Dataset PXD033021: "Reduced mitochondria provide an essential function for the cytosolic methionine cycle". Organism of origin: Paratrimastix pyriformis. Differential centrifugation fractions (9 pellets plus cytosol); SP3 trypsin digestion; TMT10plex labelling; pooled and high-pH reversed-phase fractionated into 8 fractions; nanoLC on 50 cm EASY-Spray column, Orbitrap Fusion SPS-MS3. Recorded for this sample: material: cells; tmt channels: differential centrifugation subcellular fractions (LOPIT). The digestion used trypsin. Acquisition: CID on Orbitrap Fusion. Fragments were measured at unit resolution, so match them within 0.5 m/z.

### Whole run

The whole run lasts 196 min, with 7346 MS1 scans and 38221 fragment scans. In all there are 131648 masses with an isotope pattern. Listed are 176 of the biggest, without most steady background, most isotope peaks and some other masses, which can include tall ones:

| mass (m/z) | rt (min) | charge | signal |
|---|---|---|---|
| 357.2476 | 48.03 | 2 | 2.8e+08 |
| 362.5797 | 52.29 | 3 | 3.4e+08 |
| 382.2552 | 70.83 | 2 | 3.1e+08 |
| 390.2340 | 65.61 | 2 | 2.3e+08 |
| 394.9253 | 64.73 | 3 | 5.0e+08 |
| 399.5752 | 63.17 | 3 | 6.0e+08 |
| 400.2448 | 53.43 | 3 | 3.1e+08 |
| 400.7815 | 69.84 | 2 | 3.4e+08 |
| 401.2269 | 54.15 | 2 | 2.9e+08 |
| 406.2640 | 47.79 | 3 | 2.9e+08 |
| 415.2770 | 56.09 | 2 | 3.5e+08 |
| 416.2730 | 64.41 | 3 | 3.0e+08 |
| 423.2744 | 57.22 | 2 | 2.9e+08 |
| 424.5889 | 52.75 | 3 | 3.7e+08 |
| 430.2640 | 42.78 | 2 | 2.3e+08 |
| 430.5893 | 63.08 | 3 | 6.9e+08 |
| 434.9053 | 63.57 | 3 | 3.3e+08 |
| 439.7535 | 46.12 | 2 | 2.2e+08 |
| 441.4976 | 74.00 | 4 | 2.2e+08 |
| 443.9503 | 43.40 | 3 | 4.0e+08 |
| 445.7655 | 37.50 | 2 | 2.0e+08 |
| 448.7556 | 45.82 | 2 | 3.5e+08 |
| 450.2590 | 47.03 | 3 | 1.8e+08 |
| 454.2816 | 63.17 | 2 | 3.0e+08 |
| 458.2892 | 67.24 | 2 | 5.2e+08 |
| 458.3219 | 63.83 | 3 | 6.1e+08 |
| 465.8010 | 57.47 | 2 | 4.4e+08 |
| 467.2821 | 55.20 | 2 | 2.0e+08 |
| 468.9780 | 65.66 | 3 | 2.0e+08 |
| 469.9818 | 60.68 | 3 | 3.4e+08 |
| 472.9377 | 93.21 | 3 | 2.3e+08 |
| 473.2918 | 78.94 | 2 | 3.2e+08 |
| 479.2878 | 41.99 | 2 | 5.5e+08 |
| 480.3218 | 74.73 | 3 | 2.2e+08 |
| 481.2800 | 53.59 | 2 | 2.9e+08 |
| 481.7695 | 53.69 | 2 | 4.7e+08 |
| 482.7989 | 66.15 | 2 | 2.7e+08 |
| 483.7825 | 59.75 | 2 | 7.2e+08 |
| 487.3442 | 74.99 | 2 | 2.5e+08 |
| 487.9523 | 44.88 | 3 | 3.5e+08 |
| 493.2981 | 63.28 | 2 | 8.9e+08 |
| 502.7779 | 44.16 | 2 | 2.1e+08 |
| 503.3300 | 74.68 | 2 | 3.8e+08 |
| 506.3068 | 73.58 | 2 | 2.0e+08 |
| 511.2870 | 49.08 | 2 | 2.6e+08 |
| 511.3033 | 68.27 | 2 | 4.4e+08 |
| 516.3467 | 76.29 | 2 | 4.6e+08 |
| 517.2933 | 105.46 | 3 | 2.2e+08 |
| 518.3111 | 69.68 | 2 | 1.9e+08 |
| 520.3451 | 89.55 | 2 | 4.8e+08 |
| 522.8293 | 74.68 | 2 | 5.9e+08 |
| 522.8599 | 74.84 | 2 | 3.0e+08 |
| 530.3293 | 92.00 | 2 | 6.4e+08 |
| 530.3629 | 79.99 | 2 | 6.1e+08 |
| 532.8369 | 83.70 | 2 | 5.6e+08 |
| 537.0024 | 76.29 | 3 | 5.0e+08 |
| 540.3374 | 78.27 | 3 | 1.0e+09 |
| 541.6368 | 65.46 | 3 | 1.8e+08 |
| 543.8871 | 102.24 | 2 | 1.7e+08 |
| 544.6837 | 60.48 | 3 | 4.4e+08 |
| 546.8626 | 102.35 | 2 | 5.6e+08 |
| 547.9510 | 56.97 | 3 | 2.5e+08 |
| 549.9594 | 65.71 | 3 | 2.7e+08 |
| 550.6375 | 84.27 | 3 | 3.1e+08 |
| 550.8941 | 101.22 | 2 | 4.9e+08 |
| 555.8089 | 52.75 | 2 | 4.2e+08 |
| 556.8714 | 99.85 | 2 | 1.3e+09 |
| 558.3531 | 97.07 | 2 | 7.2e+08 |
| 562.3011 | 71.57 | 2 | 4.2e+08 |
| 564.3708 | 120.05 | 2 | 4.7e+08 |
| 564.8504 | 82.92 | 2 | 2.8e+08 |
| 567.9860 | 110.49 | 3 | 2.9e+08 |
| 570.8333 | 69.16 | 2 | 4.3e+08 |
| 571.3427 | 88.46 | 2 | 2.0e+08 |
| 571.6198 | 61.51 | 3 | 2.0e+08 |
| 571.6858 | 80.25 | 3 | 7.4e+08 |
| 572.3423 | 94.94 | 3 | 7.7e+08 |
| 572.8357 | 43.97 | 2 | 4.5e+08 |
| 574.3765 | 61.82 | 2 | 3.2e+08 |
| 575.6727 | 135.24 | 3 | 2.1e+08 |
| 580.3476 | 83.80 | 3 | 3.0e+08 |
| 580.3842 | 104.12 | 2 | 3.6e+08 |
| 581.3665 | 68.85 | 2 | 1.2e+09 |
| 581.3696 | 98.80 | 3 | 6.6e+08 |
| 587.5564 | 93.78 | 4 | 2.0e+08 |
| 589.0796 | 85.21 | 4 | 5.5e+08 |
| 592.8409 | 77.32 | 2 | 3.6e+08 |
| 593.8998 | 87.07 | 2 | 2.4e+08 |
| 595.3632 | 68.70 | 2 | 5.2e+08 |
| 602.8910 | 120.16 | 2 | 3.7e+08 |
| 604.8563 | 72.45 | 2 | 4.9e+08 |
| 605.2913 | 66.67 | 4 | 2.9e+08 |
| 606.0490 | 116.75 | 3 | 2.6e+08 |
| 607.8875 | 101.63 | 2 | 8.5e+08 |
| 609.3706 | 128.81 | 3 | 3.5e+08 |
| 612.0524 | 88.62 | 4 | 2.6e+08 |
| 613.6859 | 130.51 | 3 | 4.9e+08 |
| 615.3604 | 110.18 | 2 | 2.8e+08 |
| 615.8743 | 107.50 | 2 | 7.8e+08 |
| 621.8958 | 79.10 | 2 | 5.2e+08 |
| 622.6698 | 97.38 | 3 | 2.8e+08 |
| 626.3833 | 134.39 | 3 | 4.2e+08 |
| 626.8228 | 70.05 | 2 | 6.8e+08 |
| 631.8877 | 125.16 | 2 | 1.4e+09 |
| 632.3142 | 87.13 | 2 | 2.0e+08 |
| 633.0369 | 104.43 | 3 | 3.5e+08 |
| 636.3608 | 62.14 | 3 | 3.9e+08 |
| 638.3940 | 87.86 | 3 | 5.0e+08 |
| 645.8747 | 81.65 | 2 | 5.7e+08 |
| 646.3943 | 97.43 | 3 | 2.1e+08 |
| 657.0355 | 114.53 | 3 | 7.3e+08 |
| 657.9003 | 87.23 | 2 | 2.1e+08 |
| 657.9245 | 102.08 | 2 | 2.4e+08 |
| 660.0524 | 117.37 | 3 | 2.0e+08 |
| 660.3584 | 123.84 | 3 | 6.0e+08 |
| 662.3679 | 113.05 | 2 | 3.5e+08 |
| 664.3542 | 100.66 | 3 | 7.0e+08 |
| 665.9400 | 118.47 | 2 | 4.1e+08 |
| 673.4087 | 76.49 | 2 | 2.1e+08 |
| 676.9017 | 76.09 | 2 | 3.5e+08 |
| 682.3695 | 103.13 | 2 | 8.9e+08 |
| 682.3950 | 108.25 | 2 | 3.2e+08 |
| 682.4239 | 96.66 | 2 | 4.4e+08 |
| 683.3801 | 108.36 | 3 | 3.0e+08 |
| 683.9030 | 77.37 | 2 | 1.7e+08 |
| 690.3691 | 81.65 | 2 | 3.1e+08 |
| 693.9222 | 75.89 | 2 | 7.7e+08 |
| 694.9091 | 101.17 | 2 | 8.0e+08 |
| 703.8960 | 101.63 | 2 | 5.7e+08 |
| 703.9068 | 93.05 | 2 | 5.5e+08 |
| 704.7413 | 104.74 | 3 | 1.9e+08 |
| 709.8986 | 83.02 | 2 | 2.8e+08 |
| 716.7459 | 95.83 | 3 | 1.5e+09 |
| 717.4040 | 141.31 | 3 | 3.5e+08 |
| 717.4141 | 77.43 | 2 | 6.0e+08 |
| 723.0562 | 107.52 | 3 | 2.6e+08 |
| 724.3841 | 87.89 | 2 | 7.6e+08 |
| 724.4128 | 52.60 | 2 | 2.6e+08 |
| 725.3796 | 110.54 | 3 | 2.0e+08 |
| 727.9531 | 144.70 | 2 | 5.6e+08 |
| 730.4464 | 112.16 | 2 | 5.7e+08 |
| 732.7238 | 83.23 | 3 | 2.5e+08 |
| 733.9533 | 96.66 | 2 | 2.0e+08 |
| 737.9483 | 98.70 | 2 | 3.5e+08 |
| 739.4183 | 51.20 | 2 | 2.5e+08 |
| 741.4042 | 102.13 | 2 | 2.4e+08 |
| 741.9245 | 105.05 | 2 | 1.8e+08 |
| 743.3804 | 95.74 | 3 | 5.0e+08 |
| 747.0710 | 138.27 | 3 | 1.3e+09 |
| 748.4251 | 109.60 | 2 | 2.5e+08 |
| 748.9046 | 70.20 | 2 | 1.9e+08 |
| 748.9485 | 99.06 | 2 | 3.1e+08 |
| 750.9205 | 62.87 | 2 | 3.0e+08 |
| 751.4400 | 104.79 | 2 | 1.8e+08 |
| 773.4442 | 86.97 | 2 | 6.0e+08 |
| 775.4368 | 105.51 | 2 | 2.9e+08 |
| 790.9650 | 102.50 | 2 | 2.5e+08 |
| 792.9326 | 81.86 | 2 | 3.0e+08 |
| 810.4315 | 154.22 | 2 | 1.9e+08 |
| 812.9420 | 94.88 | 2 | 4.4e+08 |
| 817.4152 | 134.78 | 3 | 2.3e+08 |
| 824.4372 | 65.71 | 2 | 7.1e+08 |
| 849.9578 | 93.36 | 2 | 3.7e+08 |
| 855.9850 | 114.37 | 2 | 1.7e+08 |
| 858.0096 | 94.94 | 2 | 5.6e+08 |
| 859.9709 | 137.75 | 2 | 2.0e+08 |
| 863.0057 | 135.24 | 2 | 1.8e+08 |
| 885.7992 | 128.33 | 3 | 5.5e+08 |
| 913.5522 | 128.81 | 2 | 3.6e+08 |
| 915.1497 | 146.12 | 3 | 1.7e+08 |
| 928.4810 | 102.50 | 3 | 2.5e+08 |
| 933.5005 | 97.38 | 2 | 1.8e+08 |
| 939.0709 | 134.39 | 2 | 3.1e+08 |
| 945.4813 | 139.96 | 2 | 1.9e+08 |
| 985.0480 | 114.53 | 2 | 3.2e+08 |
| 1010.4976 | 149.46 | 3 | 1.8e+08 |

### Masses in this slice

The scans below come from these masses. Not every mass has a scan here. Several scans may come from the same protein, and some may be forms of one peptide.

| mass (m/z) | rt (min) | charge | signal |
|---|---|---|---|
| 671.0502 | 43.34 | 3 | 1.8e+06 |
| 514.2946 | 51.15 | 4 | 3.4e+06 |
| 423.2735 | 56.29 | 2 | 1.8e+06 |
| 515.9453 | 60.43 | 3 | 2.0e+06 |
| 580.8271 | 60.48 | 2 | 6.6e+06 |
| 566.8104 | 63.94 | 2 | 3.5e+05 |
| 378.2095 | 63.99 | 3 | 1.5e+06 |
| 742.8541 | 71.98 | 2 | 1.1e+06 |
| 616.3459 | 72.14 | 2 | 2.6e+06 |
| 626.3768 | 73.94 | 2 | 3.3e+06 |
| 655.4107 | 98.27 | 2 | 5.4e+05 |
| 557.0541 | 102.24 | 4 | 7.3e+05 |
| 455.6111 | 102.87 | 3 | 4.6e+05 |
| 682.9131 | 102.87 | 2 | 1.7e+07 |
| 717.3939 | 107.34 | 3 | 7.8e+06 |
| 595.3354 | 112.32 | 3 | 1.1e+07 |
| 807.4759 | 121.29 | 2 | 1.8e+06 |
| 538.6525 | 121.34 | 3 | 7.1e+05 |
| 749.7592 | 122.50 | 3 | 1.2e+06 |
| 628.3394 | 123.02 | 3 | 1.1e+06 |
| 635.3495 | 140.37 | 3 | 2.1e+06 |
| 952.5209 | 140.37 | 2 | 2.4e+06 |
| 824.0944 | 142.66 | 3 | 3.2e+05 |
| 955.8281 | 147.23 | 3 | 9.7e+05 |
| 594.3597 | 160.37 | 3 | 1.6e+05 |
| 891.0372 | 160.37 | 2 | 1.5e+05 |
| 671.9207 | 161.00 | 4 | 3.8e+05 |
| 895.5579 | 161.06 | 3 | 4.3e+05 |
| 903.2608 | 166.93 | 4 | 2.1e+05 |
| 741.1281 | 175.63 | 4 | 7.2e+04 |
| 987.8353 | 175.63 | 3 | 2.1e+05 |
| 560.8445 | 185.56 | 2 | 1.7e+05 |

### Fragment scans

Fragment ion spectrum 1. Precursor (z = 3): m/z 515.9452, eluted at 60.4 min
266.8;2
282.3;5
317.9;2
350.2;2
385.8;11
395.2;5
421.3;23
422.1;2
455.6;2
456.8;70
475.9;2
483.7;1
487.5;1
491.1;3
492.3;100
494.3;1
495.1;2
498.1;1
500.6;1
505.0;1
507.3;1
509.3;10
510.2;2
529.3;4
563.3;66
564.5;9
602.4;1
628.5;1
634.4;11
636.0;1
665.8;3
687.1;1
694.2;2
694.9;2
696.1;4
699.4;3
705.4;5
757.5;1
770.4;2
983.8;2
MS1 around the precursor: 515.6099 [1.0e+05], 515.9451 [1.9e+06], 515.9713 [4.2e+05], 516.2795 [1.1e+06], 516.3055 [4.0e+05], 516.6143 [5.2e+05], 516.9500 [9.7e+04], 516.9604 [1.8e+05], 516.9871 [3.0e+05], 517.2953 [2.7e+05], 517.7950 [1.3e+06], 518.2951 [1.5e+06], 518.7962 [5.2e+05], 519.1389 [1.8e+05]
Putative IDs: not identified

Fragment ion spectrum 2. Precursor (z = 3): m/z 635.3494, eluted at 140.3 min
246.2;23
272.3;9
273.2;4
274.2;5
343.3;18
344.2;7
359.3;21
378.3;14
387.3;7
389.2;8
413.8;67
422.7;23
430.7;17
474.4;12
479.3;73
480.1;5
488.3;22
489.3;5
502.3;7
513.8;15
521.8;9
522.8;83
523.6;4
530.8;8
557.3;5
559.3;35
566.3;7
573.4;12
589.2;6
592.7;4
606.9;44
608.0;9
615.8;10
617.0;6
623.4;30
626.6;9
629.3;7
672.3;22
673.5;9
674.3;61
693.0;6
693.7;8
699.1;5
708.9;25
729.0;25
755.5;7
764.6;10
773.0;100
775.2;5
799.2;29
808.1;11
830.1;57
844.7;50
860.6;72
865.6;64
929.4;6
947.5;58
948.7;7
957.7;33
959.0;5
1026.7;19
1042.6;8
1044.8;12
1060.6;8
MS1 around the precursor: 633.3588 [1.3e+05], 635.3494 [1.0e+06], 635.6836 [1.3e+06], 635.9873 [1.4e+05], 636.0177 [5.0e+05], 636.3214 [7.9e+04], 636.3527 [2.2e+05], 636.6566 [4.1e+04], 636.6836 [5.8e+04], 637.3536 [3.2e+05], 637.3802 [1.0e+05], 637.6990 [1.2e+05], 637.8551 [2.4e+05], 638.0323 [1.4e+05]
Putative IDs: {"(tmt)-ETLVTALSWDAELAR": "confident"}
Protein: 26S proteasome non-ATPase regulatory subunit 3 (PAPYR_5327, A0ABQ8UKQ9)
Ion assignments: 246.2: y2, 488.3: y4, 559.3: y5, 674.3: y6, 860.6: y7, 430.7: y7²⁺, 947.5: y8, 474.4: y8²⁺, 1060.6: y9, 530.8: y9²⁺, 566.3: y10²⁺, 617.0: y11²⁺, 573.4: b3, 672.3: b4, 844.7: b6, 957.7: b7, 479.3: b7²⁺, 1044.8: b8, 522.8: b8²⁺, 615.8: b9²⁺, 708.9: b11²⁺, 830.1: b13²⁺, 865.6: b14²⁺, 1042.6: y9-H2O, 521.8: y9-H2O²⁺, 755.5: b5-H2O, 1026.7: b8-H2O, 513.8: b8-H2O²⁺, 606.9: b9-H2O²⁺, 359.3: y3 or b1, 764.6: b12-H2O²⁺ or y14-H2O²⁺, 489.3: y4+i

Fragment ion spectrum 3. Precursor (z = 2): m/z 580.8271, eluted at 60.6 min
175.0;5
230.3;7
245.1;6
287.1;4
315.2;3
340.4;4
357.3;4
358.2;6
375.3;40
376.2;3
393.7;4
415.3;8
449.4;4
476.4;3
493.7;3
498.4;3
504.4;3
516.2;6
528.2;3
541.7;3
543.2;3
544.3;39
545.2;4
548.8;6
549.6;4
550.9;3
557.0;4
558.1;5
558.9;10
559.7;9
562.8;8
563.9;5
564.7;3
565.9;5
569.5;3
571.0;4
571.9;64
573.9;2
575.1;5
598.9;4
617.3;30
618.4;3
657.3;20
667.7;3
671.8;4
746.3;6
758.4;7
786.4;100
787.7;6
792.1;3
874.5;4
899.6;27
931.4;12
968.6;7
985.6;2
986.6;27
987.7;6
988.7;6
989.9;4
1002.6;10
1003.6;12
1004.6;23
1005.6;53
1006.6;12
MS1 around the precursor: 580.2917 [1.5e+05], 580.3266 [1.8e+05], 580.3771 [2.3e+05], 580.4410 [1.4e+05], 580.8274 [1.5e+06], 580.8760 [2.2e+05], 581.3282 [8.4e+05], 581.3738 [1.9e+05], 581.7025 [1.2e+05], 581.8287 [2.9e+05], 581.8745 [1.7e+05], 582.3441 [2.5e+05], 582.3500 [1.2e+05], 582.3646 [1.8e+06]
Putative IDs: {"(tmt)-GQELELSR": "confident"}
Protein: Translation initiation factor eIF2B subunit epsilon (PAPYR_7385, A0ABQ8UH58)
Ion assignments: 375.3: y3, 504.4: y4, 617.3: y5, 874.5: y7, 287.1: b1, 415.3: b2, 544.3: b3, 657.3: b4, 786.4: b5, 899.6: b6, 986.6: b7, 357.3: y3-H2O, 358.2: y3-NH3, 968.6: b7-H2O, 571.9: p-H2O²⁺, 376.2: y3+i, 545.2: b3+i, 618.4: y5+i, 987.7: b7+i

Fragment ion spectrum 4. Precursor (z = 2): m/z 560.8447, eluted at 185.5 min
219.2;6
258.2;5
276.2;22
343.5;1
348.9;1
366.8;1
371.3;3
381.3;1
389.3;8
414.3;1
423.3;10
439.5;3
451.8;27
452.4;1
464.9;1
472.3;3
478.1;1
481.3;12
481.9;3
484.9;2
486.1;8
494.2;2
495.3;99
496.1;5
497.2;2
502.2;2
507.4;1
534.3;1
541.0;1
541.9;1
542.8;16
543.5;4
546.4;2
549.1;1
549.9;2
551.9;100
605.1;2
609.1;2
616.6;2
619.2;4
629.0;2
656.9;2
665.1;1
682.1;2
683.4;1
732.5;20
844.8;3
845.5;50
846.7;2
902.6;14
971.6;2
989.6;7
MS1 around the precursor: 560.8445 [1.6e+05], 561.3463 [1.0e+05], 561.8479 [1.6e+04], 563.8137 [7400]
Putative IDs: {"(tmt)-IFELIGSL": "confident"}
Protein: 26S proteasome non-ATPase regulatory subunit 3 (PAPYR_5327, A0ABQ8UKQ9)
Ion assignments: 219.2: y2, 276.2: y3, 389.3: y4, 732.5: b4, 845.5: b5, 902.6: b6, 989.6: b7, 258.2: y3-H2O, 371.3: y4-H2O, 472.3: b2-H2O, 971.6: b7-H2O, 551.9: p-H2O²⁺, 846.7: b5+i

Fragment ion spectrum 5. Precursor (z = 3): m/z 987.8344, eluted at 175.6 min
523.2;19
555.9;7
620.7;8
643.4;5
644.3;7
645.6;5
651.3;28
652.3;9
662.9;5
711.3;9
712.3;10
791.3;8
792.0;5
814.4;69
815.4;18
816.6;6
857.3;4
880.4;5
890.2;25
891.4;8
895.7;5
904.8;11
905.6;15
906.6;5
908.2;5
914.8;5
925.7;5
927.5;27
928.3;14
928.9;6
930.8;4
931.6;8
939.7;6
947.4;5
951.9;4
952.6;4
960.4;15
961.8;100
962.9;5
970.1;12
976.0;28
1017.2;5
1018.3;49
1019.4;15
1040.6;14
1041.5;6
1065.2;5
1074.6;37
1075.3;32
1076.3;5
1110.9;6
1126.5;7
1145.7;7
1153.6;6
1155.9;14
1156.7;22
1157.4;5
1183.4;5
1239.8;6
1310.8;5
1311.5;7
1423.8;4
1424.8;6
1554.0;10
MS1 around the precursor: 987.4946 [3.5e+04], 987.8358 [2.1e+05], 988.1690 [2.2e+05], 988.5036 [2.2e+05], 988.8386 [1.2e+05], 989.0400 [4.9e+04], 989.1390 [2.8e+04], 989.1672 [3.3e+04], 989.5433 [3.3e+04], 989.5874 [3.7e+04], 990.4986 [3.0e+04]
Putative IDs: {"(tmt)-DADLFVGYEALEQQLLLYQC(cam)STR": "confident"}
Protein: Translation initiation factor eIF2B subunit epsilon (PAPYR_7385, A0ABQ8UH58)
Ion assignments: 523.2: y4, 651.3: y5, 814.4: y6, 927.5: y7, 1040.6: y8, 1153.6: y9, 644.3: b4, 791.3: b5, 947.4: b7, 1239.8: b9, 1423.8: b11, 712.3: b11²⁺, 904.8: b14²⁺, 961.8: b15²⁺, 1018.3: b16²⁺, 1074.6: b17²⁺, 1155.9: b18²⁺, 952.6: b15-H2O²⁺, 652.3: y5+i, 815.4: y6+i, 928.3: y7+i, 1041.5: y8+i

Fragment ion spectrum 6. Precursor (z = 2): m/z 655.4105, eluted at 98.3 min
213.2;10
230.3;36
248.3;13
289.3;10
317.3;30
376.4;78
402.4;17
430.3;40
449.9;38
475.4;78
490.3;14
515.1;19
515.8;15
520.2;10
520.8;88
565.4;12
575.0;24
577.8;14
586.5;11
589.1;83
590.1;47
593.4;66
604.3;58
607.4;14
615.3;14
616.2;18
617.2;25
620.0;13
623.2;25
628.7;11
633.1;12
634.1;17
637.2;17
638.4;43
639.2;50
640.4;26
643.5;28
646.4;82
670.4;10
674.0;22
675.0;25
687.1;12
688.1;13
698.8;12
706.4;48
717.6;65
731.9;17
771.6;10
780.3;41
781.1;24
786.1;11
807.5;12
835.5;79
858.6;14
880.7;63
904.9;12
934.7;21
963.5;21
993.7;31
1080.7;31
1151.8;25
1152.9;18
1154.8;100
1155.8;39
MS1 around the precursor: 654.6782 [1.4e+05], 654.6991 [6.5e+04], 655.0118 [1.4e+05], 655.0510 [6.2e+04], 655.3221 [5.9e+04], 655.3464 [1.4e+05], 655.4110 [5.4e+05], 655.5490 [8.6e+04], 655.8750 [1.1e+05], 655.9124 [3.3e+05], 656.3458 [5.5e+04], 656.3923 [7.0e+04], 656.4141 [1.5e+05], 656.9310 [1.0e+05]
Putative IDs: {"(tmt)-SLYLEVK(tmt)": "confident"}
Protein: 26S proteasome non-ATPase regulatory subunit 11 (PAPYR_1388, A0ABQ8UUI3)
Ion assignments: 376.4: y1, 475.4: y2, 604.3: y3, 717.6: y4, 880.7: y5, 993.7: y6, 317.3: b1, 430.3: b2, 593.4: b3, 706.4: b4, 835.5: b5, 934.7: b6, 586.5: y3-H2O, 289.3: a1, 402.4: a2, 565.4: a3, 646.4: p-H2O²⁺

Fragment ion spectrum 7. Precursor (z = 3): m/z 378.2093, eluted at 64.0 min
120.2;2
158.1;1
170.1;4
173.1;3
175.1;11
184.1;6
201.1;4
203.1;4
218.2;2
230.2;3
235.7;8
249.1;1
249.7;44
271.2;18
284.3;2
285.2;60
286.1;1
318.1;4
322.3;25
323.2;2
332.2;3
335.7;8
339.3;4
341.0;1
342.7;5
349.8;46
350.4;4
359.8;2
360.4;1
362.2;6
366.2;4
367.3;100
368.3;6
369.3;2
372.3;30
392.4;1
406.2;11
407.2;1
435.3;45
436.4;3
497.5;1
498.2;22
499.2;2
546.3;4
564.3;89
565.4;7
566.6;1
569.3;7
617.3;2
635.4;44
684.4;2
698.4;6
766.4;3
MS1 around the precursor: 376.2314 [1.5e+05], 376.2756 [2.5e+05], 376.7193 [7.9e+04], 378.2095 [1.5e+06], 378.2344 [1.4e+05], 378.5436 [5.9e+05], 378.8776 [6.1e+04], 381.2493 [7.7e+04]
Putative IDs: {"(tmt)-HMAELFR": "confident"}
Protein: TIGR02452 family protein (PAPYR_5793, A0ABQ8UHX8)
Ion assignments: 175.1: y1, 322.3: y2, 435.3: y3, 564.3: y4, 635.4: y5, 318.1: y5²⁺, 766.4: y6, 367.3: b1, 184.1: b1²⁺, 498.2: b2, 249.7: b2²⁺, 569.3: b3, 285.2: b3²⁺, 698.4: b4, 349.8: b4²⁺, 406.2: b5²⁺, 546.3: y4-H2O, 339.3: a1, 372.3: p-H2O³⁺, 120.2: Imm-F, 368.3: b1+i, 436.4: y3+i, 499.2: b2+i, 565.4: y4+i

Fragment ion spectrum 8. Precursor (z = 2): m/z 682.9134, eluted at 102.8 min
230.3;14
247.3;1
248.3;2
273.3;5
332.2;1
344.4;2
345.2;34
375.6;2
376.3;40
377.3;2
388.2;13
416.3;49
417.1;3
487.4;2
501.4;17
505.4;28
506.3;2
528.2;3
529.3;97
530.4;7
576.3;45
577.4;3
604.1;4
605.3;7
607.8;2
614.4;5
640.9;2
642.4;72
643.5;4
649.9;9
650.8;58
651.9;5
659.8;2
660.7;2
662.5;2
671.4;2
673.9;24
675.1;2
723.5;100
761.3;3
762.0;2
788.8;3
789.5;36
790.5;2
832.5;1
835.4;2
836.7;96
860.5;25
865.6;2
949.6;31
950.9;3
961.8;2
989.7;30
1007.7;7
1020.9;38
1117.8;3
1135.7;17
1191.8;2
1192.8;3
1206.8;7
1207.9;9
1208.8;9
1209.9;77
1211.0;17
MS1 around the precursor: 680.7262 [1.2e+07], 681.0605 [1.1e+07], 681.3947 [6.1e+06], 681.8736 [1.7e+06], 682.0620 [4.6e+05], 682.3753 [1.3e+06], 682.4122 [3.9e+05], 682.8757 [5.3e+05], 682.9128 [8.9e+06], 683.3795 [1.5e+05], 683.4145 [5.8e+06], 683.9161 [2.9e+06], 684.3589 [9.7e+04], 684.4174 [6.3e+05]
Putative IDs: {"(tmt)-DAIIFAEK(tmt)": "confident"}
Protein: 26S proteasome non-ATPase regulatory subunit 3 (PAPYR_5327, A0ABQ8UKQ9)
Ion assignments: 376.3: y1, 505.4: y2, 576.3: y3, 723.5: y4, 836.7: y5, 949.6: y6, 1020.9: y7, 345.2: b1, 416.3: b2, 529.3: b3, 642.4: b4, 789.5: b5, 860.5: b6, 989.7: b7, 487.4: y2-H2O, 388.2: a2, 501.4: a3, 614.4: a4, 673.9: p-H2O²⁺, 377.3: y1+i, 417.1: b2+i, 506.3: y2+i, 530.4: b3+i, 577.4: y3+i, 643.5: b4+i, 790.5: b5+i

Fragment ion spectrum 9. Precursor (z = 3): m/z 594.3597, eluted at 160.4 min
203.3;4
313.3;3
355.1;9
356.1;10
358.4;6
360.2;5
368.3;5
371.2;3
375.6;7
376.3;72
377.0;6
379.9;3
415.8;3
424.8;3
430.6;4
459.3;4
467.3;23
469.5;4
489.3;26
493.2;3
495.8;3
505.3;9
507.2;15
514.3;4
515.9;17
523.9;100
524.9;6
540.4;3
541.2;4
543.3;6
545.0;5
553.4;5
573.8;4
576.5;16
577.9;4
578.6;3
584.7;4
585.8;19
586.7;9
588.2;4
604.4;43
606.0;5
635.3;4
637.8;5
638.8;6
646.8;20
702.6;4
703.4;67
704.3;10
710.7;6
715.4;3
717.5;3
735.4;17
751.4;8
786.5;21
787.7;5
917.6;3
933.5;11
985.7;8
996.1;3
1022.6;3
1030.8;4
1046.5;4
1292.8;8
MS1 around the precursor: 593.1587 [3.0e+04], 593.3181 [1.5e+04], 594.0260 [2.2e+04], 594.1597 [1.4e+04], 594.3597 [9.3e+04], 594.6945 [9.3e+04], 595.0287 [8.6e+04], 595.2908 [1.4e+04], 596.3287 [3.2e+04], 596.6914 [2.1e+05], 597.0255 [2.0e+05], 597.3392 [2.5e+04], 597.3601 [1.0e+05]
Putative IDs: {"(tmt)-SLLSGVFLMDLK(tmt)": "confident"}
Protein: 26S proteasome non-ATPase regulatory subunit 3 (PAPYR_5327, A0ABQ8UKQ9)
Ion assignments: 376.3: y1, 489.3: y2, 604.4: y3, 735.4: y4, 368.3: y4²⁺, 424.8: y5²⁺, 576.5: y8²⁺, 543.3: b3, 786.5: b6, 933.5: b7, 467.3: b7²⁺, 1046.5: b8, 523.9: b8²⁺, 1292.8: b10, 646.8: b10²⁺, 703.4: b11²⁺, 717.5: y4-H2O, 637.8: b10-H2O²⁺

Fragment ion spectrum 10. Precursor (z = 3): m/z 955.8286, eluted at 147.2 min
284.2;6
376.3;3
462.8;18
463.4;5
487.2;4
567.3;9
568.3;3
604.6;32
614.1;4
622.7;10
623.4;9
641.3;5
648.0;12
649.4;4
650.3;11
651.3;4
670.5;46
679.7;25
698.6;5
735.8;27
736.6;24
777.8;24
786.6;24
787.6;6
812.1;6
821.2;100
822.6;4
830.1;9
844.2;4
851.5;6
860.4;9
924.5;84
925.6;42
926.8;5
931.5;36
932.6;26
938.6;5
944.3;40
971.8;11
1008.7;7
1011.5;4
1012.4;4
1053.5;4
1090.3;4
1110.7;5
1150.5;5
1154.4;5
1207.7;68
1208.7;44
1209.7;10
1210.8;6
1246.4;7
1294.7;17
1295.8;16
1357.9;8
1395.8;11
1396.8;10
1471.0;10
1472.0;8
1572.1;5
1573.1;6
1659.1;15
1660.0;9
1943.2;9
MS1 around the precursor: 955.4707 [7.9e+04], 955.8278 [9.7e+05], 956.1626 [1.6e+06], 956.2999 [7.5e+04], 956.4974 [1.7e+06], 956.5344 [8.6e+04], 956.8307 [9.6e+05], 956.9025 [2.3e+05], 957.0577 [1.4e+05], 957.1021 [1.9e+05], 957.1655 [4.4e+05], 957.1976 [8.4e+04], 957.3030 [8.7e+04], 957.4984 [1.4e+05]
Putative IDs: {"(tmt)-WAYPLAPDTLITSPGEPPYTYQR": "confident"}
Protein: Translation initiation factor eIF2B subunit epsilon (PAPYR_7385, A0ABQ8UH58)
Ion assignments: 567.3: y4, 284.2: y4²⁺, 924.5: y7, 462.8: y7²⁺, 1053.5: y8, 1110.7: y9, 1207.7: y10, 604.6: y10²⁺, 1294.7: y11, 648.0: y11²⁺, 1395.8: y12, 698.6: y12²⁺, 487.2: b2, 650.3: b3, 860.4: b5, 931.5: b6, 1357.9: b10, 679.7: b10²⁺, 1471.0: b11, 735.8: b11²⁺, 1572.1: b12, 786.6: b12²⁺, 1659.1: b13, 830.1: b13²⁺, 971.8: b16²⁺, 1150.5: b19²⁺, 777.8: b12-H2O²⁺, 821.2: b13-H2O²⁺, 568.3: y4+i, 651.3: b3+i, 925.6: y7+i, 932.6: b6+i, 1208.7: y10+i, 1295.8: y11+i, 1396.8: y12+i, 1472.0: b11+i, 1660.0: b13+i

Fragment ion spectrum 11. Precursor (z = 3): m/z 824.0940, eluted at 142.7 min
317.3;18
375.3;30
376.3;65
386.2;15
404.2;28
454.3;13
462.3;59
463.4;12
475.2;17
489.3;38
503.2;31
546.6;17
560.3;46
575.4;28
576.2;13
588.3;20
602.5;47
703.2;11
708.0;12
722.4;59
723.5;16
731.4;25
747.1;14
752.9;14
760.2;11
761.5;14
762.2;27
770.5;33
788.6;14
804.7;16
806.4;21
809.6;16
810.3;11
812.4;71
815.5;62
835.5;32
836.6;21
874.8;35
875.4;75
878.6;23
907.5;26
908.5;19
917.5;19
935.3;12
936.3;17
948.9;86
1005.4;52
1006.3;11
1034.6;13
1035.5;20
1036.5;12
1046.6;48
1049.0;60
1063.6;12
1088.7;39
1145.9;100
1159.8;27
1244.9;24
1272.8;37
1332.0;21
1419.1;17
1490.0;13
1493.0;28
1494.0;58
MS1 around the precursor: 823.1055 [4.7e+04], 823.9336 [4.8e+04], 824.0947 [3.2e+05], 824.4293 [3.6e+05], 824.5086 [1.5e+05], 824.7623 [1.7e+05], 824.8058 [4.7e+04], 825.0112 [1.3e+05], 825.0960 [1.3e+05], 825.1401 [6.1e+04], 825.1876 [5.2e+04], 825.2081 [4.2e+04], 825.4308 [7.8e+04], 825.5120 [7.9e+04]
Putative IDs: {"(tmt)-ASTVDGFQGGEEDIIFLSTVR": "confident"}
Protein: P-loop nucleoside triphosphate hydrolase superfamily protein (PAPYR_2633, A0ABQ8UPS1)
Ion assignments: 375.3: y3, 462.3: y4, 575.4: y5, 722.4: y6, 835.5: y7, 1063.6: y9, 489.3: b3, 907.5: b7, 1035.5: b8, 762.2: b13²⁺, 874.8: b15²⁺, 948.9: b16²⁺, 1005.4: b17²⁺, 1046.6: y9-NH3, 752.9: b13-H2O²⁺, 809.6: b14-H2O²⁺, 463.4: y4+i, 576.2: y5+i, 723.5: y6+i, 836.6: y7+i, 908.5: b7+i, 1036.5: b8+i

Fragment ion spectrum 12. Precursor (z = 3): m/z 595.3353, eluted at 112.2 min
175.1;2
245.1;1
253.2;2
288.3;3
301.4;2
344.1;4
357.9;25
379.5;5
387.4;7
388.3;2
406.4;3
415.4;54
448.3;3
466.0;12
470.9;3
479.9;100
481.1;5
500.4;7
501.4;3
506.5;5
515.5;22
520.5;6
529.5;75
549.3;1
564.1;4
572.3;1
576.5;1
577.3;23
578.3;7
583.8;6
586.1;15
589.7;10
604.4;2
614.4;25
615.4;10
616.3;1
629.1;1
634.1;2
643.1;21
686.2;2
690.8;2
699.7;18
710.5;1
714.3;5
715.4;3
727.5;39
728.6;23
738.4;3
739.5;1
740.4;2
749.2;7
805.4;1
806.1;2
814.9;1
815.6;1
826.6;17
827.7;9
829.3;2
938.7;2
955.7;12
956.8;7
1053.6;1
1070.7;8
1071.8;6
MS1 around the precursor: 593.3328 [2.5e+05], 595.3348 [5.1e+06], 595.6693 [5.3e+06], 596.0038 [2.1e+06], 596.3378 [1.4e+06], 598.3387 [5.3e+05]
Putative IDs: {"(tmt)-AFEHDEVLNLVIR": "confident"}
Protein: 26S proteasome non-ATPase regulatory subunit 3 (PAPYR_5327, A0ABQ8UKQ9)
Ion assignments: 288.3: y2, 387.4: y3, 500.4: y4, 614.4: y5, 727.5: y6, 826.6: y7, 955.7: y8, 1070.7: y9, 448.3: b2, 577.3: b3, 714.3: b4, 357.9: b4²⁺, 415.4: b5²⁺, 479.9: b6²⁺, 529.5: b7²⁺, 586.1: b8²⁺, 643.1: b9²⁺, 699.7: b10²⁺, 749.2: b11²⁺, 470.9: b6-H2O²⁺, 520.5: b7-H2O²⁺, 589.7: p-H2O³⁺, 388.3: y3+i, 501.4: y4+i, 578.3: b3+i, 615.4: y5+i, 715.4: b4+i, 728.6: y6+i, 827.7: y7+i, 956.8: y8+i, 1071.8: y9+i

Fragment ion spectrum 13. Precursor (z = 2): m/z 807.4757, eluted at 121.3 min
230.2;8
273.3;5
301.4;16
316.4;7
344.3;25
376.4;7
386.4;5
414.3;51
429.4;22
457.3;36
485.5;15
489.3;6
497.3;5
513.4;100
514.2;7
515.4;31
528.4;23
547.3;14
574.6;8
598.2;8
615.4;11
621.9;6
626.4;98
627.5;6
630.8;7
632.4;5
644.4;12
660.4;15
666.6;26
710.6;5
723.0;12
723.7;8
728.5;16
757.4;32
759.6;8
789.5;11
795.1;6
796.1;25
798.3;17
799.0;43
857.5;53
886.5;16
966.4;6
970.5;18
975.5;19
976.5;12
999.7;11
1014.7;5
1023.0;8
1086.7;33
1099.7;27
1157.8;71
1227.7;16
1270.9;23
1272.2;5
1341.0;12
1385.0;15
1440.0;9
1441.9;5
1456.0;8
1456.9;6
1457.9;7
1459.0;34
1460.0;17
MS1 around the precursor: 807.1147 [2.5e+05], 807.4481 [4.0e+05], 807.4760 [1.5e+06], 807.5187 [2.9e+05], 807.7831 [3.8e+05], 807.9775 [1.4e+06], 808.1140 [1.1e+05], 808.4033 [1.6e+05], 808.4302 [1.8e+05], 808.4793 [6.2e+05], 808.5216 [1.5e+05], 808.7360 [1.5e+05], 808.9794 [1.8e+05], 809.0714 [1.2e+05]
Putative IDs: {"(tmt)-NIASLEIEQIVR": "confident"}
Protein: Vacuolar protein 14 C-terminal Fig4-binding domain-containing protein (PAPYR_10180, A0ABQ8UDT2)
Ion assignments: 515.4: y4, 644.4: y5, 757.4: y6, 886.5: y7, 999.7: y8, 1086.7: y9, 1157.8: y10, 1270.9: y11, 344.3: b1, 457.3: b2, 528.4: b3, 615.4: b4, 728.5: b5, 857.5: b6, 970.5: b7, 1099.7: b8, 1227.7: b9, 1341.0: b10, 1440.0: b11, 497.3: y4-H2O, 626.4: y5-H2O, 598.2: b4-NH3, 710.6: b5-H2O, 316.4: a1, 429.4: a2, 798.3: p-H2O²⁺

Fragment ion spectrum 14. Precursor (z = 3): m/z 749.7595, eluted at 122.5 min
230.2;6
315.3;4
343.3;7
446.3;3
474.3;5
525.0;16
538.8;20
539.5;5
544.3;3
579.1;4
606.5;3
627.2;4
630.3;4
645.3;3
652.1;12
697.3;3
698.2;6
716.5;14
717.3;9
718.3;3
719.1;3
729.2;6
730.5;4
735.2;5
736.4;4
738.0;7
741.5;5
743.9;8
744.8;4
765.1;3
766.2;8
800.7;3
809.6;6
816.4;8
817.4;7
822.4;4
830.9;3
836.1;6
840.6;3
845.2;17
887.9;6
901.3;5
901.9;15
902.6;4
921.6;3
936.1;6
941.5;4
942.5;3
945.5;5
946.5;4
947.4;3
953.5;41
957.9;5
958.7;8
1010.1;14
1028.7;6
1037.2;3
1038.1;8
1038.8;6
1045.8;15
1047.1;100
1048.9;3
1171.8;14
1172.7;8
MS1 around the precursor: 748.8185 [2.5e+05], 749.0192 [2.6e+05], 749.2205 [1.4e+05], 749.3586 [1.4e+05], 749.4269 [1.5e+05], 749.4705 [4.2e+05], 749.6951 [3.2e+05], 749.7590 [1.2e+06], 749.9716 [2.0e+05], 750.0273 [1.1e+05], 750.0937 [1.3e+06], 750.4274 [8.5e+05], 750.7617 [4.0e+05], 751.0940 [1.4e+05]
Putative IDs: {"(tmt)-IMMNK(tmt)PEEVSALLTGR": "confident"}
Protein: 26S proteasome non-ATPase regulatory subunit 11 (PAPYR_1388, A0ABQ8UUI3)
Ion assignments: 630.3: y6, 816.4: y8, 945.5: y9, 1171.8: y11, 765.1: y12²⁺, 953.5: y15²⁺, 343.3: b1, 474.3: b2, 538.8: b5²⁺, 652.1: b7²⁺, 716.5: b8²⁺, 809.6: b10²⁺, 845.2: b11²⁺, 901.9: b12²⁺, 1037.2: b15²⁺, 743.9: p-H2O³⁺, 1172.7: y11+i

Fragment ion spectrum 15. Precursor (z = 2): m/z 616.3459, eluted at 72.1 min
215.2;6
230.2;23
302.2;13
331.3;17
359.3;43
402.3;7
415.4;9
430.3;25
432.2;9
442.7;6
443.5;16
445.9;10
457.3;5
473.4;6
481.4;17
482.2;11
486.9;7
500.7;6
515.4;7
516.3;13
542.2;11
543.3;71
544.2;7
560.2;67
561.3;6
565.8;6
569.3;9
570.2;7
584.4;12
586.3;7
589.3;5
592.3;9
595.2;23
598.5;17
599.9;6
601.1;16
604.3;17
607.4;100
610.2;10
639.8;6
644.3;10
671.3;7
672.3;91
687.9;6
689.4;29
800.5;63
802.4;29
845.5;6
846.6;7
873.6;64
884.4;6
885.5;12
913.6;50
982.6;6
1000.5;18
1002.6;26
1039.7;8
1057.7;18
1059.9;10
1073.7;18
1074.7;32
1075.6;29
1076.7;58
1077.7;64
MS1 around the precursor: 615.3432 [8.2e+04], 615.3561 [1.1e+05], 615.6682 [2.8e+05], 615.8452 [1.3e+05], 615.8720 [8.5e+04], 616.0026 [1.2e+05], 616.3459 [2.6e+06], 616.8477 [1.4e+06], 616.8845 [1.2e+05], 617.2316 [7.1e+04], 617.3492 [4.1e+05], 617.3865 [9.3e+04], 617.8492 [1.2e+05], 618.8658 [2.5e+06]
Putative IDs: {"(tmt)-EALEQLSGR": "confident"}
Protein: TIGR02452 family protein (PAPYR_5793, A0ABQ8UHX8)
Ion assignments: 432.2: y4, 560.2: y5, 689.4: y6, 802.4: y7, 873.6: y8, 359.3: b1, 430.3: b2, 543.3: b3, 672.3: b4, 800.5: b5, 913.6: b6, 1000.5: b7, 1057.7: b8, 215.2: y2-NH3, 302.2: y3-NH3, 671.3: y6-H2O, 982.6: b7-H2O, 331.3: a1, 402.3: a2, 515.4: a3, 885.5: a6, 607.4: p-H2O²⁺, 544.2: b3+i, 561.3: y5+i

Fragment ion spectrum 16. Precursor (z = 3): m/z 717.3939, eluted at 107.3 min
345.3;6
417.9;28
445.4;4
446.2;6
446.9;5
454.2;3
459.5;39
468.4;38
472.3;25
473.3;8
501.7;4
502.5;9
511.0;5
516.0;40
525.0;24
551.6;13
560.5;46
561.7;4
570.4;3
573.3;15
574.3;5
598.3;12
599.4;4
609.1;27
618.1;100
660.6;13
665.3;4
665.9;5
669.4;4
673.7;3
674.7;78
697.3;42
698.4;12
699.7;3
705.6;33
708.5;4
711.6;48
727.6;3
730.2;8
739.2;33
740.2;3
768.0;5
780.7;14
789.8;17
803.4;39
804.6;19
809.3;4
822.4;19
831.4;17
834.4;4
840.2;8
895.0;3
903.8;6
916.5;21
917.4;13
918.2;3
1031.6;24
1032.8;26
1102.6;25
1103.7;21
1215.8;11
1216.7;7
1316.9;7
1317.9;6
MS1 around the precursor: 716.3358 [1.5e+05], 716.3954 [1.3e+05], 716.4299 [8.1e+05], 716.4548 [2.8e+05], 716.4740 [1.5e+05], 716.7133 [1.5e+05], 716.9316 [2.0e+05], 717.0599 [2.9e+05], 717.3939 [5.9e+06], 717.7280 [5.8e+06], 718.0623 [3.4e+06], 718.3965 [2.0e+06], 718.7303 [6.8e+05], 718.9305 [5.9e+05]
Putative IDs: {"(tmt)-DGPVVHTLADIETTPLSR": "confident"}
Protein: 26S proteasome non-ATPase regulatory subunit 3 (PAPYR_5327, A0ABQ8UKQ9)
Ion assignments: 472.3: y4, 573.3: y5, 803.4: y7, 916.5: y8, 1031.6: y9, 1102.6: y10, 1215.8: y11, 1316.9: y12, 727.6: y13²⁺, 903.8: y17²⁺, 345.3: b1, 598.3: b4, 697.3: b5, 834.4: b6, 417.9: b6²⁺, 468.4: b7²⁺, 525.0: b8²⁺, 560.5: b9²⁺, 618.1: b10²⁺, 674.7: b11²⁺, 739.2: b12²⁺, 789.8: b13²⁺, 840.2: b14²⁺, 768.0: y14-H2O²⁺, 730.2: b12-H2O²⁺, 780.7: b13-H2O²⁺, 570.4: a4, 669.4: a5, 516.0: y9²⁺ or b8-H2O²⁺, 711.6: p-H2O³⁺, 473.3: y4+i, 574.3: y5+i, 698.4: b5+i, 804.6: y7+i, 917.4: y8+i, 1103.7: y10+i, 1317.9: y12+i

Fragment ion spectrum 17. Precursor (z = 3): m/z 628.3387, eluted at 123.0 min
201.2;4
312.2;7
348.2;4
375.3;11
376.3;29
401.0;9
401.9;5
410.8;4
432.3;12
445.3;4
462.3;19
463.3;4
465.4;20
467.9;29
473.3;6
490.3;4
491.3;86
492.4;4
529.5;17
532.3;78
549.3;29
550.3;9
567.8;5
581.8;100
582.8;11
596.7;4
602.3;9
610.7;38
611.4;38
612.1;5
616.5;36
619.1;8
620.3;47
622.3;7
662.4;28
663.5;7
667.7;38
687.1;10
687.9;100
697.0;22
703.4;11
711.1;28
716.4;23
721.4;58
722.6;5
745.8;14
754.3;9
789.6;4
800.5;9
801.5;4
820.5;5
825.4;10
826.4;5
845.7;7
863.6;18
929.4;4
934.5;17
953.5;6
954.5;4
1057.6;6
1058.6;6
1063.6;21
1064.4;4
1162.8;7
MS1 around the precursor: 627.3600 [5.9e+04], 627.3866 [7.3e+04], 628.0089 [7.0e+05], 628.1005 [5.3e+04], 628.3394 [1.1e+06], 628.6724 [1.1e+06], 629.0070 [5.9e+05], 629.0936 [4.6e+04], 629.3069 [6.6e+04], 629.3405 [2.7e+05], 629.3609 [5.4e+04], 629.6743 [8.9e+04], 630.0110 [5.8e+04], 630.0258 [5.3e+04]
Putative IDs: {"(tmt)-C(cam)LNVFAEVTEDK(tmt)": "confident"}
Protein: 26S proteasome non-ATPase regulatory subunit 11 (PAPYR_1388, A0ABQ8UUI3)
Ion assignments: 376.3: y1, 491.3: y2, 620.3: y3, 721.4: y4, 820.5: y5, 410.8: y5²⁺, 716.4: b4, 863.6: b5, 432.3: b5²⁺, 934.5: b6, 467.9: b6²⁺, 1063.6: b7, 532.3: b7²⁺, 1162.8: b8, 581.8: b8²⁺, 697.0: b10²⁺, 754.3: b11²⁺, 473.3: y2-H2O, 602.3: y3-H2O, 703.4: y4-H2O, 687.9: b10-H2O²⁺, 492.4: y2+i, 722.6: y4+i

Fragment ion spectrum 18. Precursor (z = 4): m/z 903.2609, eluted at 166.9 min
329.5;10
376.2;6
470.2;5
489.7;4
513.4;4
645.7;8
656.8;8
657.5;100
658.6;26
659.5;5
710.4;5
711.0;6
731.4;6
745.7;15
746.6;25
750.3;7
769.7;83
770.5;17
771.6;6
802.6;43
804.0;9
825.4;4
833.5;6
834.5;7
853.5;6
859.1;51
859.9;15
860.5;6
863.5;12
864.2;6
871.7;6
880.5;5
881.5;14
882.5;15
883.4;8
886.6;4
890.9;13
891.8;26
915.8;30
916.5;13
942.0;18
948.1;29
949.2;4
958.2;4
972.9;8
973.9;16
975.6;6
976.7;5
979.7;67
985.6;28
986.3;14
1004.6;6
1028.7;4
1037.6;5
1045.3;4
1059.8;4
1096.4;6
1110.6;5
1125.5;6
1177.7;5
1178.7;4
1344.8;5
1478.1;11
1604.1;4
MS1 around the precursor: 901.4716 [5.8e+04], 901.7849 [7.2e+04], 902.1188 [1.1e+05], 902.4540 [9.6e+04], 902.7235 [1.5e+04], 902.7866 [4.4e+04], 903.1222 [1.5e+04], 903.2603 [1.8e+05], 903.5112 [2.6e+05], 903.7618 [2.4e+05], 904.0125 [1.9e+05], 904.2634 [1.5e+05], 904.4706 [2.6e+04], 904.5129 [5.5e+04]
Putative IDs: {"(tmt)-TALDC(cam)GQAMLEAIILDQPPK(tmt)DTIPALK(tmt)": "confident"}
Protein: Translation initiation factor eIF2B subunit epsilon (PAPYR_7385, A0ABQ8UH58)
Ion assignments: 376.2: y1, 657.5: y4, 329.5: y4²⁺, 871.7: y6, 769.7: y10²⁺, 833.5: y11²⁺, 948.1: y13²⁺, 1096.4: y16²⁺, 975.6: b7, 1177.7: b9, 802.6: b13²⁺, 859.1: b14²⁺, 915.8: b15²⁺, 972.9: b16²⁺, 853.5: y6-H2O, 658.6: y4+i, 1178.7: b9+i

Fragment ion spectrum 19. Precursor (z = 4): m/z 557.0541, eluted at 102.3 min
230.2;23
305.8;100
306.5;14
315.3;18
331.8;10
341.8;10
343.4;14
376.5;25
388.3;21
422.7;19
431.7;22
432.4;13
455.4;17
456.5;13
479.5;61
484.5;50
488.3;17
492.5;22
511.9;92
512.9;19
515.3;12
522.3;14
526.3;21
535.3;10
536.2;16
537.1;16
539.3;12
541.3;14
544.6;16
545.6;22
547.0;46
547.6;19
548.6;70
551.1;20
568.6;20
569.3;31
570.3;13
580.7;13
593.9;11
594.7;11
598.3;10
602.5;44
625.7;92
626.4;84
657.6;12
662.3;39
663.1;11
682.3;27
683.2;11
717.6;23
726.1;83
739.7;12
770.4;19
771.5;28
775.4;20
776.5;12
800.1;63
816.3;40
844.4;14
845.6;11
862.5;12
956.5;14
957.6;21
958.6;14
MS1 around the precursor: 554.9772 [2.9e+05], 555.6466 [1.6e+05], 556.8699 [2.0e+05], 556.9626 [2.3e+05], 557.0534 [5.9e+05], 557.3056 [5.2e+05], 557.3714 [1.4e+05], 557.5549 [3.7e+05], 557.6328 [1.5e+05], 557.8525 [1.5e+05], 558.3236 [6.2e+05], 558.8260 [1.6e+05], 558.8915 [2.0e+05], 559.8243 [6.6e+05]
Putative IDs: {"(tmt)-GVEFLSLNNPEADPHK(tmt)": "confident"}
Protein: THUMP domain-containing protein (PAPYR_1522, A0ABQ8URU2)
Ion assignments: 305.8: y3²⁺, 511.9: y7²⁺, 569.3: y8²⁺, 625.7: y9²⁺, 682.3: y10²⁺, 726.1: y11²⁺, 484.5: y11³⁺, 515.3: b3, 662.3: b4, 775.4: b5, 862.5: b6, 545.6: b8²⁺, 602.5: b9²⁺, 844.4: b6-H2O, 957.6: b7-H2O, 663.1: b4+i, 776.5: b5+i, 958.6: b7-H2O+i

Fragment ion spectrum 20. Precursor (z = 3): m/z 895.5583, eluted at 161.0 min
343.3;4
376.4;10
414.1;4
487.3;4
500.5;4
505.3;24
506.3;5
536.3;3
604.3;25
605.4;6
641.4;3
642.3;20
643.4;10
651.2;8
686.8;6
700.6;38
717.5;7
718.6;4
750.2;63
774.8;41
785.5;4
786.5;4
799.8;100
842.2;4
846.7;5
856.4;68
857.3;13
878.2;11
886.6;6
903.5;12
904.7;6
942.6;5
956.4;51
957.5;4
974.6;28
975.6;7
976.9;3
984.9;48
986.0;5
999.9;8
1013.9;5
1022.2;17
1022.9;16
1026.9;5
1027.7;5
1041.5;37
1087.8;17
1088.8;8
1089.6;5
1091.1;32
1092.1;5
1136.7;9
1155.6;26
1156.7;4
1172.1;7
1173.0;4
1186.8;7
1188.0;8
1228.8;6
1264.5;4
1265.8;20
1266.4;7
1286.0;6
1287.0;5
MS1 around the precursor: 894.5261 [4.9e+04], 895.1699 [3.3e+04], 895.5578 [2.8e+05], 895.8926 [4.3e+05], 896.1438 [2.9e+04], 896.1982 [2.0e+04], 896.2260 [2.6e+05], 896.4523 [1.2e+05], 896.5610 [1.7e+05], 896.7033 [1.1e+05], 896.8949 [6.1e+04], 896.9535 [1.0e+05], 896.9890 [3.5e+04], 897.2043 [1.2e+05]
Putative IDs: {"(tmt)-LAIDK(tmt)PFGVVVLAEGLVEK(tmt)": "confident"}
Protein: Pyrophosphate--fructose 6-phosphate 1-phosphotransferase (PAPYR_9092, A0ABQ8UDD2)
Ion assignments: 376.4: y1, 505.3: y2, 604.3: y3, 717.5: y4, 774.8: y5, 903.5: y6, 974.6: y7, 1087.8: y8, 1186.8: y9, 1286.0: y10, 1022.2: y15²⁺, 343.3: b1, 642.3: b4, 500.5: b5²⁺, 651.2: b8²⁺, 700.6: b9²⁺, 750.2: b10²⁺, 799.8: b11²⁺, 856.4: b12²⁺, 956.4: b14²⁺, 984.9: b15²⁺, 1041.5: b16²⁺, 1091.1: b17²⁺, 1155.6: b18²⁺, 487.3: y2-H2O, 886.6: y6-NH3, 506.3: y2+i, 605.4: y3+i, 718.6: y4+i, 904.7: y6+i, 975.6: y7+i, 1088.8: y8+i, 1287.0: y10+i

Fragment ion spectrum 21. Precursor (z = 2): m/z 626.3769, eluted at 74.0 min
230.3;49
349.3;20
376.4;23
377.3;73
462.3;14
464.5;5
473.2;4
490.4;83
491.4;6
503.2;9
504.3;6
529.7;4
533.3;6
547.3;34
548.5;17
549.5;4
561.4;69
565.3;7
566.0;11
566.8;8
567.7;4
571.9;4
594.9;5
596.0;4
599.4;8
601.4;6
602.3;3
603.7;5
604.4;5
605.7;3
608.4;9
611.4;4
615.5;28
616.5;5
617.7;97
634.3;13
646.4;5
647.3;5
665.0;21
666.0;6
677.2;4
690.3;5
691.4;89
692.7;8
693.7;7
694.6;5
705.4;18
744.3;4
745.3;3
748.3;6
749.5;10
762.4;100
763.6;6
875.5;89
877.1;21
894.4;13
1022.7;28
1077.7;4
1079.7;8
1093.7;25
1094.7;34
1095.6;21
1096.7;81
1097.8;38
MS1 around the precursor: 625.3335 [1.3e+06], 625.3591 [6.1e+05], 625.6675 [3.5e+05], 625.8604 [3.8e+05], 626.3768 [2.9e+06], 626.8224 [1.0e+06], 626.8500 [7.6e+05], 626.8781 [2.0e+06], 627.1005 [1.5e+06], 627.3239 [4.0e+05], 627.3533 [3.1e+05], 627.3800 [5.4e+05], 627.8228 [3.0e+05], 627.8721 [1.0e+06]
Putative IDs: {"(tmt)-FLAGSGNK(tmt)": "confident"}
Protein: Pyrophosphate--fructose 6-phosphate 1-phosphotransferase (PAPYR_9092, A0ABQ8UDD2)
Ion assignments: 376.4: y1, 547.3: y3, 634.3: y4, 691.4: y5, 762.4: y6, 875.5: y7, 377.3: b1, 561.4: b3, 705.4: b5, 349.3: a1, 462.3: a2, 533.3: a3, 490.4: y2 or b2, 617.7: p-H2O²⁺, 763.6: y6+i

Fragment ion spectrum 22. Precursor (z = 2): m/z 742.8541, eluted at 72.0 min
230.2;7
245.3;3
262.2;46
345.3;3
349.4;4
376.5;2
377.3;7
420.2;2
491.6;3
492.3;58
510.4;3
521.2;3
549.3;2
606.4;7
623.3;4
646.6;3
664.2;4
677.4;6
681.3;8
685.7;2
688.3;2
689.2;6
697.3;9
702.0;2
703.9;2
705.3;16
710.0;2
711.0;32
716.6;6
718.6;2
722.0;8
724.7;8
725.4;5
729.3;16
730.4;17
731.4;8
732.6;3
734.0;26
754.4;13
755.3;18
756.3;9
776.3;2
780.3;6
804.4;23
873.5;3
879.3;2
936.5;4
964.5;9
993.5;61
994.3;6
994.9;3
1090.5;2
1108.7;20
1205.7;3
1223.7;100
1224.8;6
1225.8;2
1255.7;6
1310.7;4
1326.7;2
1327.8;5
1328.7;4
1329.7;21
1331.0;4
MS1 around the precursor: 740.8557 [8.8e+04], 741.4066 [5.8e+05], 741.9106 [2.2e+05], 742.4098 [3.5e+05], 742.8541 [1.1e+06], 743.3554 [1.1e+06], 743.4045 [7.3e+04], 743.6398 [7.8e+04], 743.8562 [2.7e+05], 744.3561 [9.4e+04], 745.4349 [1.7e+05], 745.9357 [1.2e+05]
Putative IDs: {"(tmt)-FN(deam)GGVVC(cam)GSDSR": "confident"}
Protein: proteasome endopeptidase complex (PAPYR_6527, A0ABQ8UHD8)
Ion assignments: 262.2: y2, 681.3: y6, 780.3: y7, 879.3: y8, 993.5: y10, 492.3: b2, 549.3: b3, 606.4: b4, 705.3: b5, 804.4: b6, 964.5: b7, 1223.7: b10, 1310.7: b11, 245.3: y2-NH3, 688.3: b5-NH3, 1205.7: b10-H2O, 349.4: a1, 677.4: a5, 1108.7: b9 or y11, 734.0: p-H2O²⁺, 994.3: y10+i, 1224.8: b10+i

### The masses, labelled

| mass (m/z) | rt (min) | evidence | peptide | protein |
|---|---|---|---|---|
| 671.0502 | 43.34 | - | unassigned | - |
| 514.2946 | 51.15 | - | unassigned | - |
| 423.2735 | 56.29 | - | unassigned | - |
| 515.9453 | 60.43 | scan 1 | unassigned | - |
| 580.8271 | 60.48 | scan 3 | (tmt)-GQELELSR | Translation initiation factor eIF2B subunit epsilon (A0ABQ8UH58) |
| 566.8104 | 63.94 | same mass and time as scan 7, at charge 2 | (tmt)-HMAELFR | TIGR02452 family protein (A0ABQ8UHX8) |
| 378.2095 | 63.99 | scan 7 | (tmt)-HMAELFR | TIGR02452 family protein (A0ABQ8UHX8) |
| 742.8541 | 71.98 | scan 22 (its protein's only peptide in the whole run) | (tmt)-FN(deam)GGVVC(cam)GSDSR | proteasome endopeptidase complex (A0ABQ8UHD8) (rests on one peptide) |
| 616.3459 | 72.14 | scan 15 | (tmt)-EALEQLSGR | TIGR02452 family protein (A0ABQ8UHX8) |
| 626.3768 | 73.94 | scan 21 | (tmt)-FLAGSGNK(tmt) | Pyrophosphate--fructose 6-phosphate 1-phosphotransferase (A0ABQ8UDD2) |
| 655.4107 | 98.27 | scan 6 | (tmt)-SLYLEVK(tmt) | 26S proteasome non-ATPase regulatory subunit 11 (A0ABQ8UUI3) |
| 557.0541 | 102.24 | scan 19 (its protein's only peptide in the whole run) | (tmt)-GVEFLSLNNPEADPHK(tmt) | THUMP domain-containing protein (A0ABQ8URU2) (rests on one peptide) |
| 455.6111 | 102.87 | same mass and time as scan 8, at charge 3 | (tmt)-DAIIFAEK(tmt) | 26S proteasome non-ATPase regulatory subunit 3 (A0ABQ8UKQ9) |
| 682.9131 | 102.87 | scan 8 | (tmt)-DAIIFAEK(tmt) | 26S proteasome non-ATPase regulatory subunit 3 (A0ABQ8UKQ9) |
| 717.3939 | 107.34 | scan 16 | (tmt)-DGPVVHTLADIETTPLSR | 26S proteasome non-ATPase regulatory subunit 3 (A0ABQ8UKQ9) |
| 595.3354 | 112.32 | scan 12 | (tmt)-AFEHDEVLNLVIR | 26S proteasome non-ATPase regulatory subunit 3 (A0ABQ8UKQ9) |
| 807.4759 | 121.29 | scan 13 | (tmt)-NIASLEIEQIVR | Vacuolar protein 14 C-terminal Fig4-binding domain-containing protein (A0ABQ8UDT2) |
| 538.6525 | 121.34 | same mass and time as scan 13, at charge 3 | (tmt)-NIASLEIEQIVR | Vacuolar protein 14 C-terminal Fig4-binding domain-containing protein (A0ABQ8UDT2) |
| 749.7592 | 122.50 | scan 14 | (tmt)-IMMNK(tmt)PEEVSALLTGR | 26S proteasome non-ATPase regulatory subunit 11 (A0ABQ8UUI3) |
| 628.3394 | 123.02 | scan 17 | (tmt)-C(cam)LNVFAEVTEDK(tmt) | 26S proteasome non-ATPase regulatory subunit 11 (A0ABQ8UUI3) |
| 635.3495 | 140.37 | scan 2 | (tmt)-ETLVTALSWDAELAR | 26S proteasome non-ATPase regulatory subunit 3 (A0ABQ8UKQ9) |
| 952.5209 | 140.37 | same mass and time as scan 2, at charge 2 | (tmt)-ETLVTALSWDAELAR | 26S proteasome non-ATPase regulatory subunit 3 (A0ABQ8UKQ9) |
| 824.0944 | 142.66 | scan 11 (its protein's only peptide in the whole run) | (tmt)-ASTVDGFQGGEEDIIFLSTVR | P-loop nucleoside triphosphate hydrolase superfamily protein (A0ABQ8UPS1) (rests on one peptide) |
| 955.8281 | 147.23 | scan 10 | (tmt)-WAYPLAPDTLITSPGEPPYTYQR | Translation initiation factor eIF2B subunit epsilon (A0ABQ8UH58) |
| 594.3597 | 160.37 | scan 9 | (tmt)-SLLSGVFLMDLK(tmt) | 26S proteasome non-ATPase regulatory subunit 3 (A0ABQ8UKQ9) |
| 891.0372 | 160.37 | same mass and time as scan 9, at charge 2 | (tmt)-SLLSGVFLMDLK(tmt) | 26S proteasome non-ATPase regulatory subunit 3 (A0ABQ8UKQ9) |
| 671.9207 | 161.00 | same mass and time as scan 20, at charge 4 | (tmt)-LAIDK(tmt)PFGVVVLAEGLVEK(tmt) | Pyrophosphate--fructose 6-phosphate 1-phosphotransferase (A0ABQ8UDD2) |
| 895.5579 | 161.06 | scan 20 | (tmt)-LAIDK(tmt)PFGVVVLAEGLVEK(tmt) | Pyrophosphate--fructose 6-phosphate 1-phosphotransferase (A0ABQ8UDD2) |
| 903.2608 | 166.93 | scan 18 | (tmt)-TALDC(cam)GQAMLEAIILDQPPK(tmt)DTIPALK(tmt) | Translation initiation factor eIF2B subunit epsilon (A0ABQ8UH58) |
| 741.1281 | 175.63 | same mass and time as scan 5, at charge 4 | (tmt)-DADLFVGYEALEQQLLLYQC(cam)STR | Translation initiation factor eIF2B subunit epsilon (A0ABQ8UH58) |
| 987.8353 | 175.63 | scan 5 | (tmt)-DADLFVGYEALEQQLLLYQC(cam)STR | Translation initiation factor eIF2B subunit epsilon (A0ABQ8UH58) |
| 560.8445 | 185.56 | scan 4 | (tmt)-IFELIGSL | 26S proteasome non-ATPase regulatory subunit 3 (A0ABQ8UKQ9) |

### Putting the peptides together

- Scans 2, 4, 8, 9, 12 and 16: 6 peptides of 26S proteasome non-ATPase regulatory subunit 3 (PAPYR_5327, A0ABQ8UKQ9). These scans cover residues 20-37, 68-82, 172-183, 224-231, 273-280 and 387-399 of its 497 residues.
- Scans 3, 5, 10 and 18: 4 peptides of Translation initiation factor eIF2B subunit epsilon (PAPYR_7385, A0ABQ8UH58). These scans cover residues 213-235, 334-356, 362-369 and 625-651 of its 778 residues.
- Scans 6, 14 and 17: 3 peptides of 26S proteasome non-ATPase regulatory subunit 11 (PAPYR_1388, A0ABQ8UUI3). These scans cover residues 100-106, 223-238 and 348-359 of its 386 residues.
- Scans 7 and 15: 2 peptides of TIGR02452 family protein (PAPYR_5793, A0ABQ8UHX8). These scans cover residues 247-262 of its 302 residues.
- Scans 20 and 21: 2 peptides of Pyrophosphate--fructose 6-phosphate 1-phosphotransferase (PAPYR_9092, A0ABQ8UDD2). These scans cover residues 248-266 and 350-357 of its 517 residues.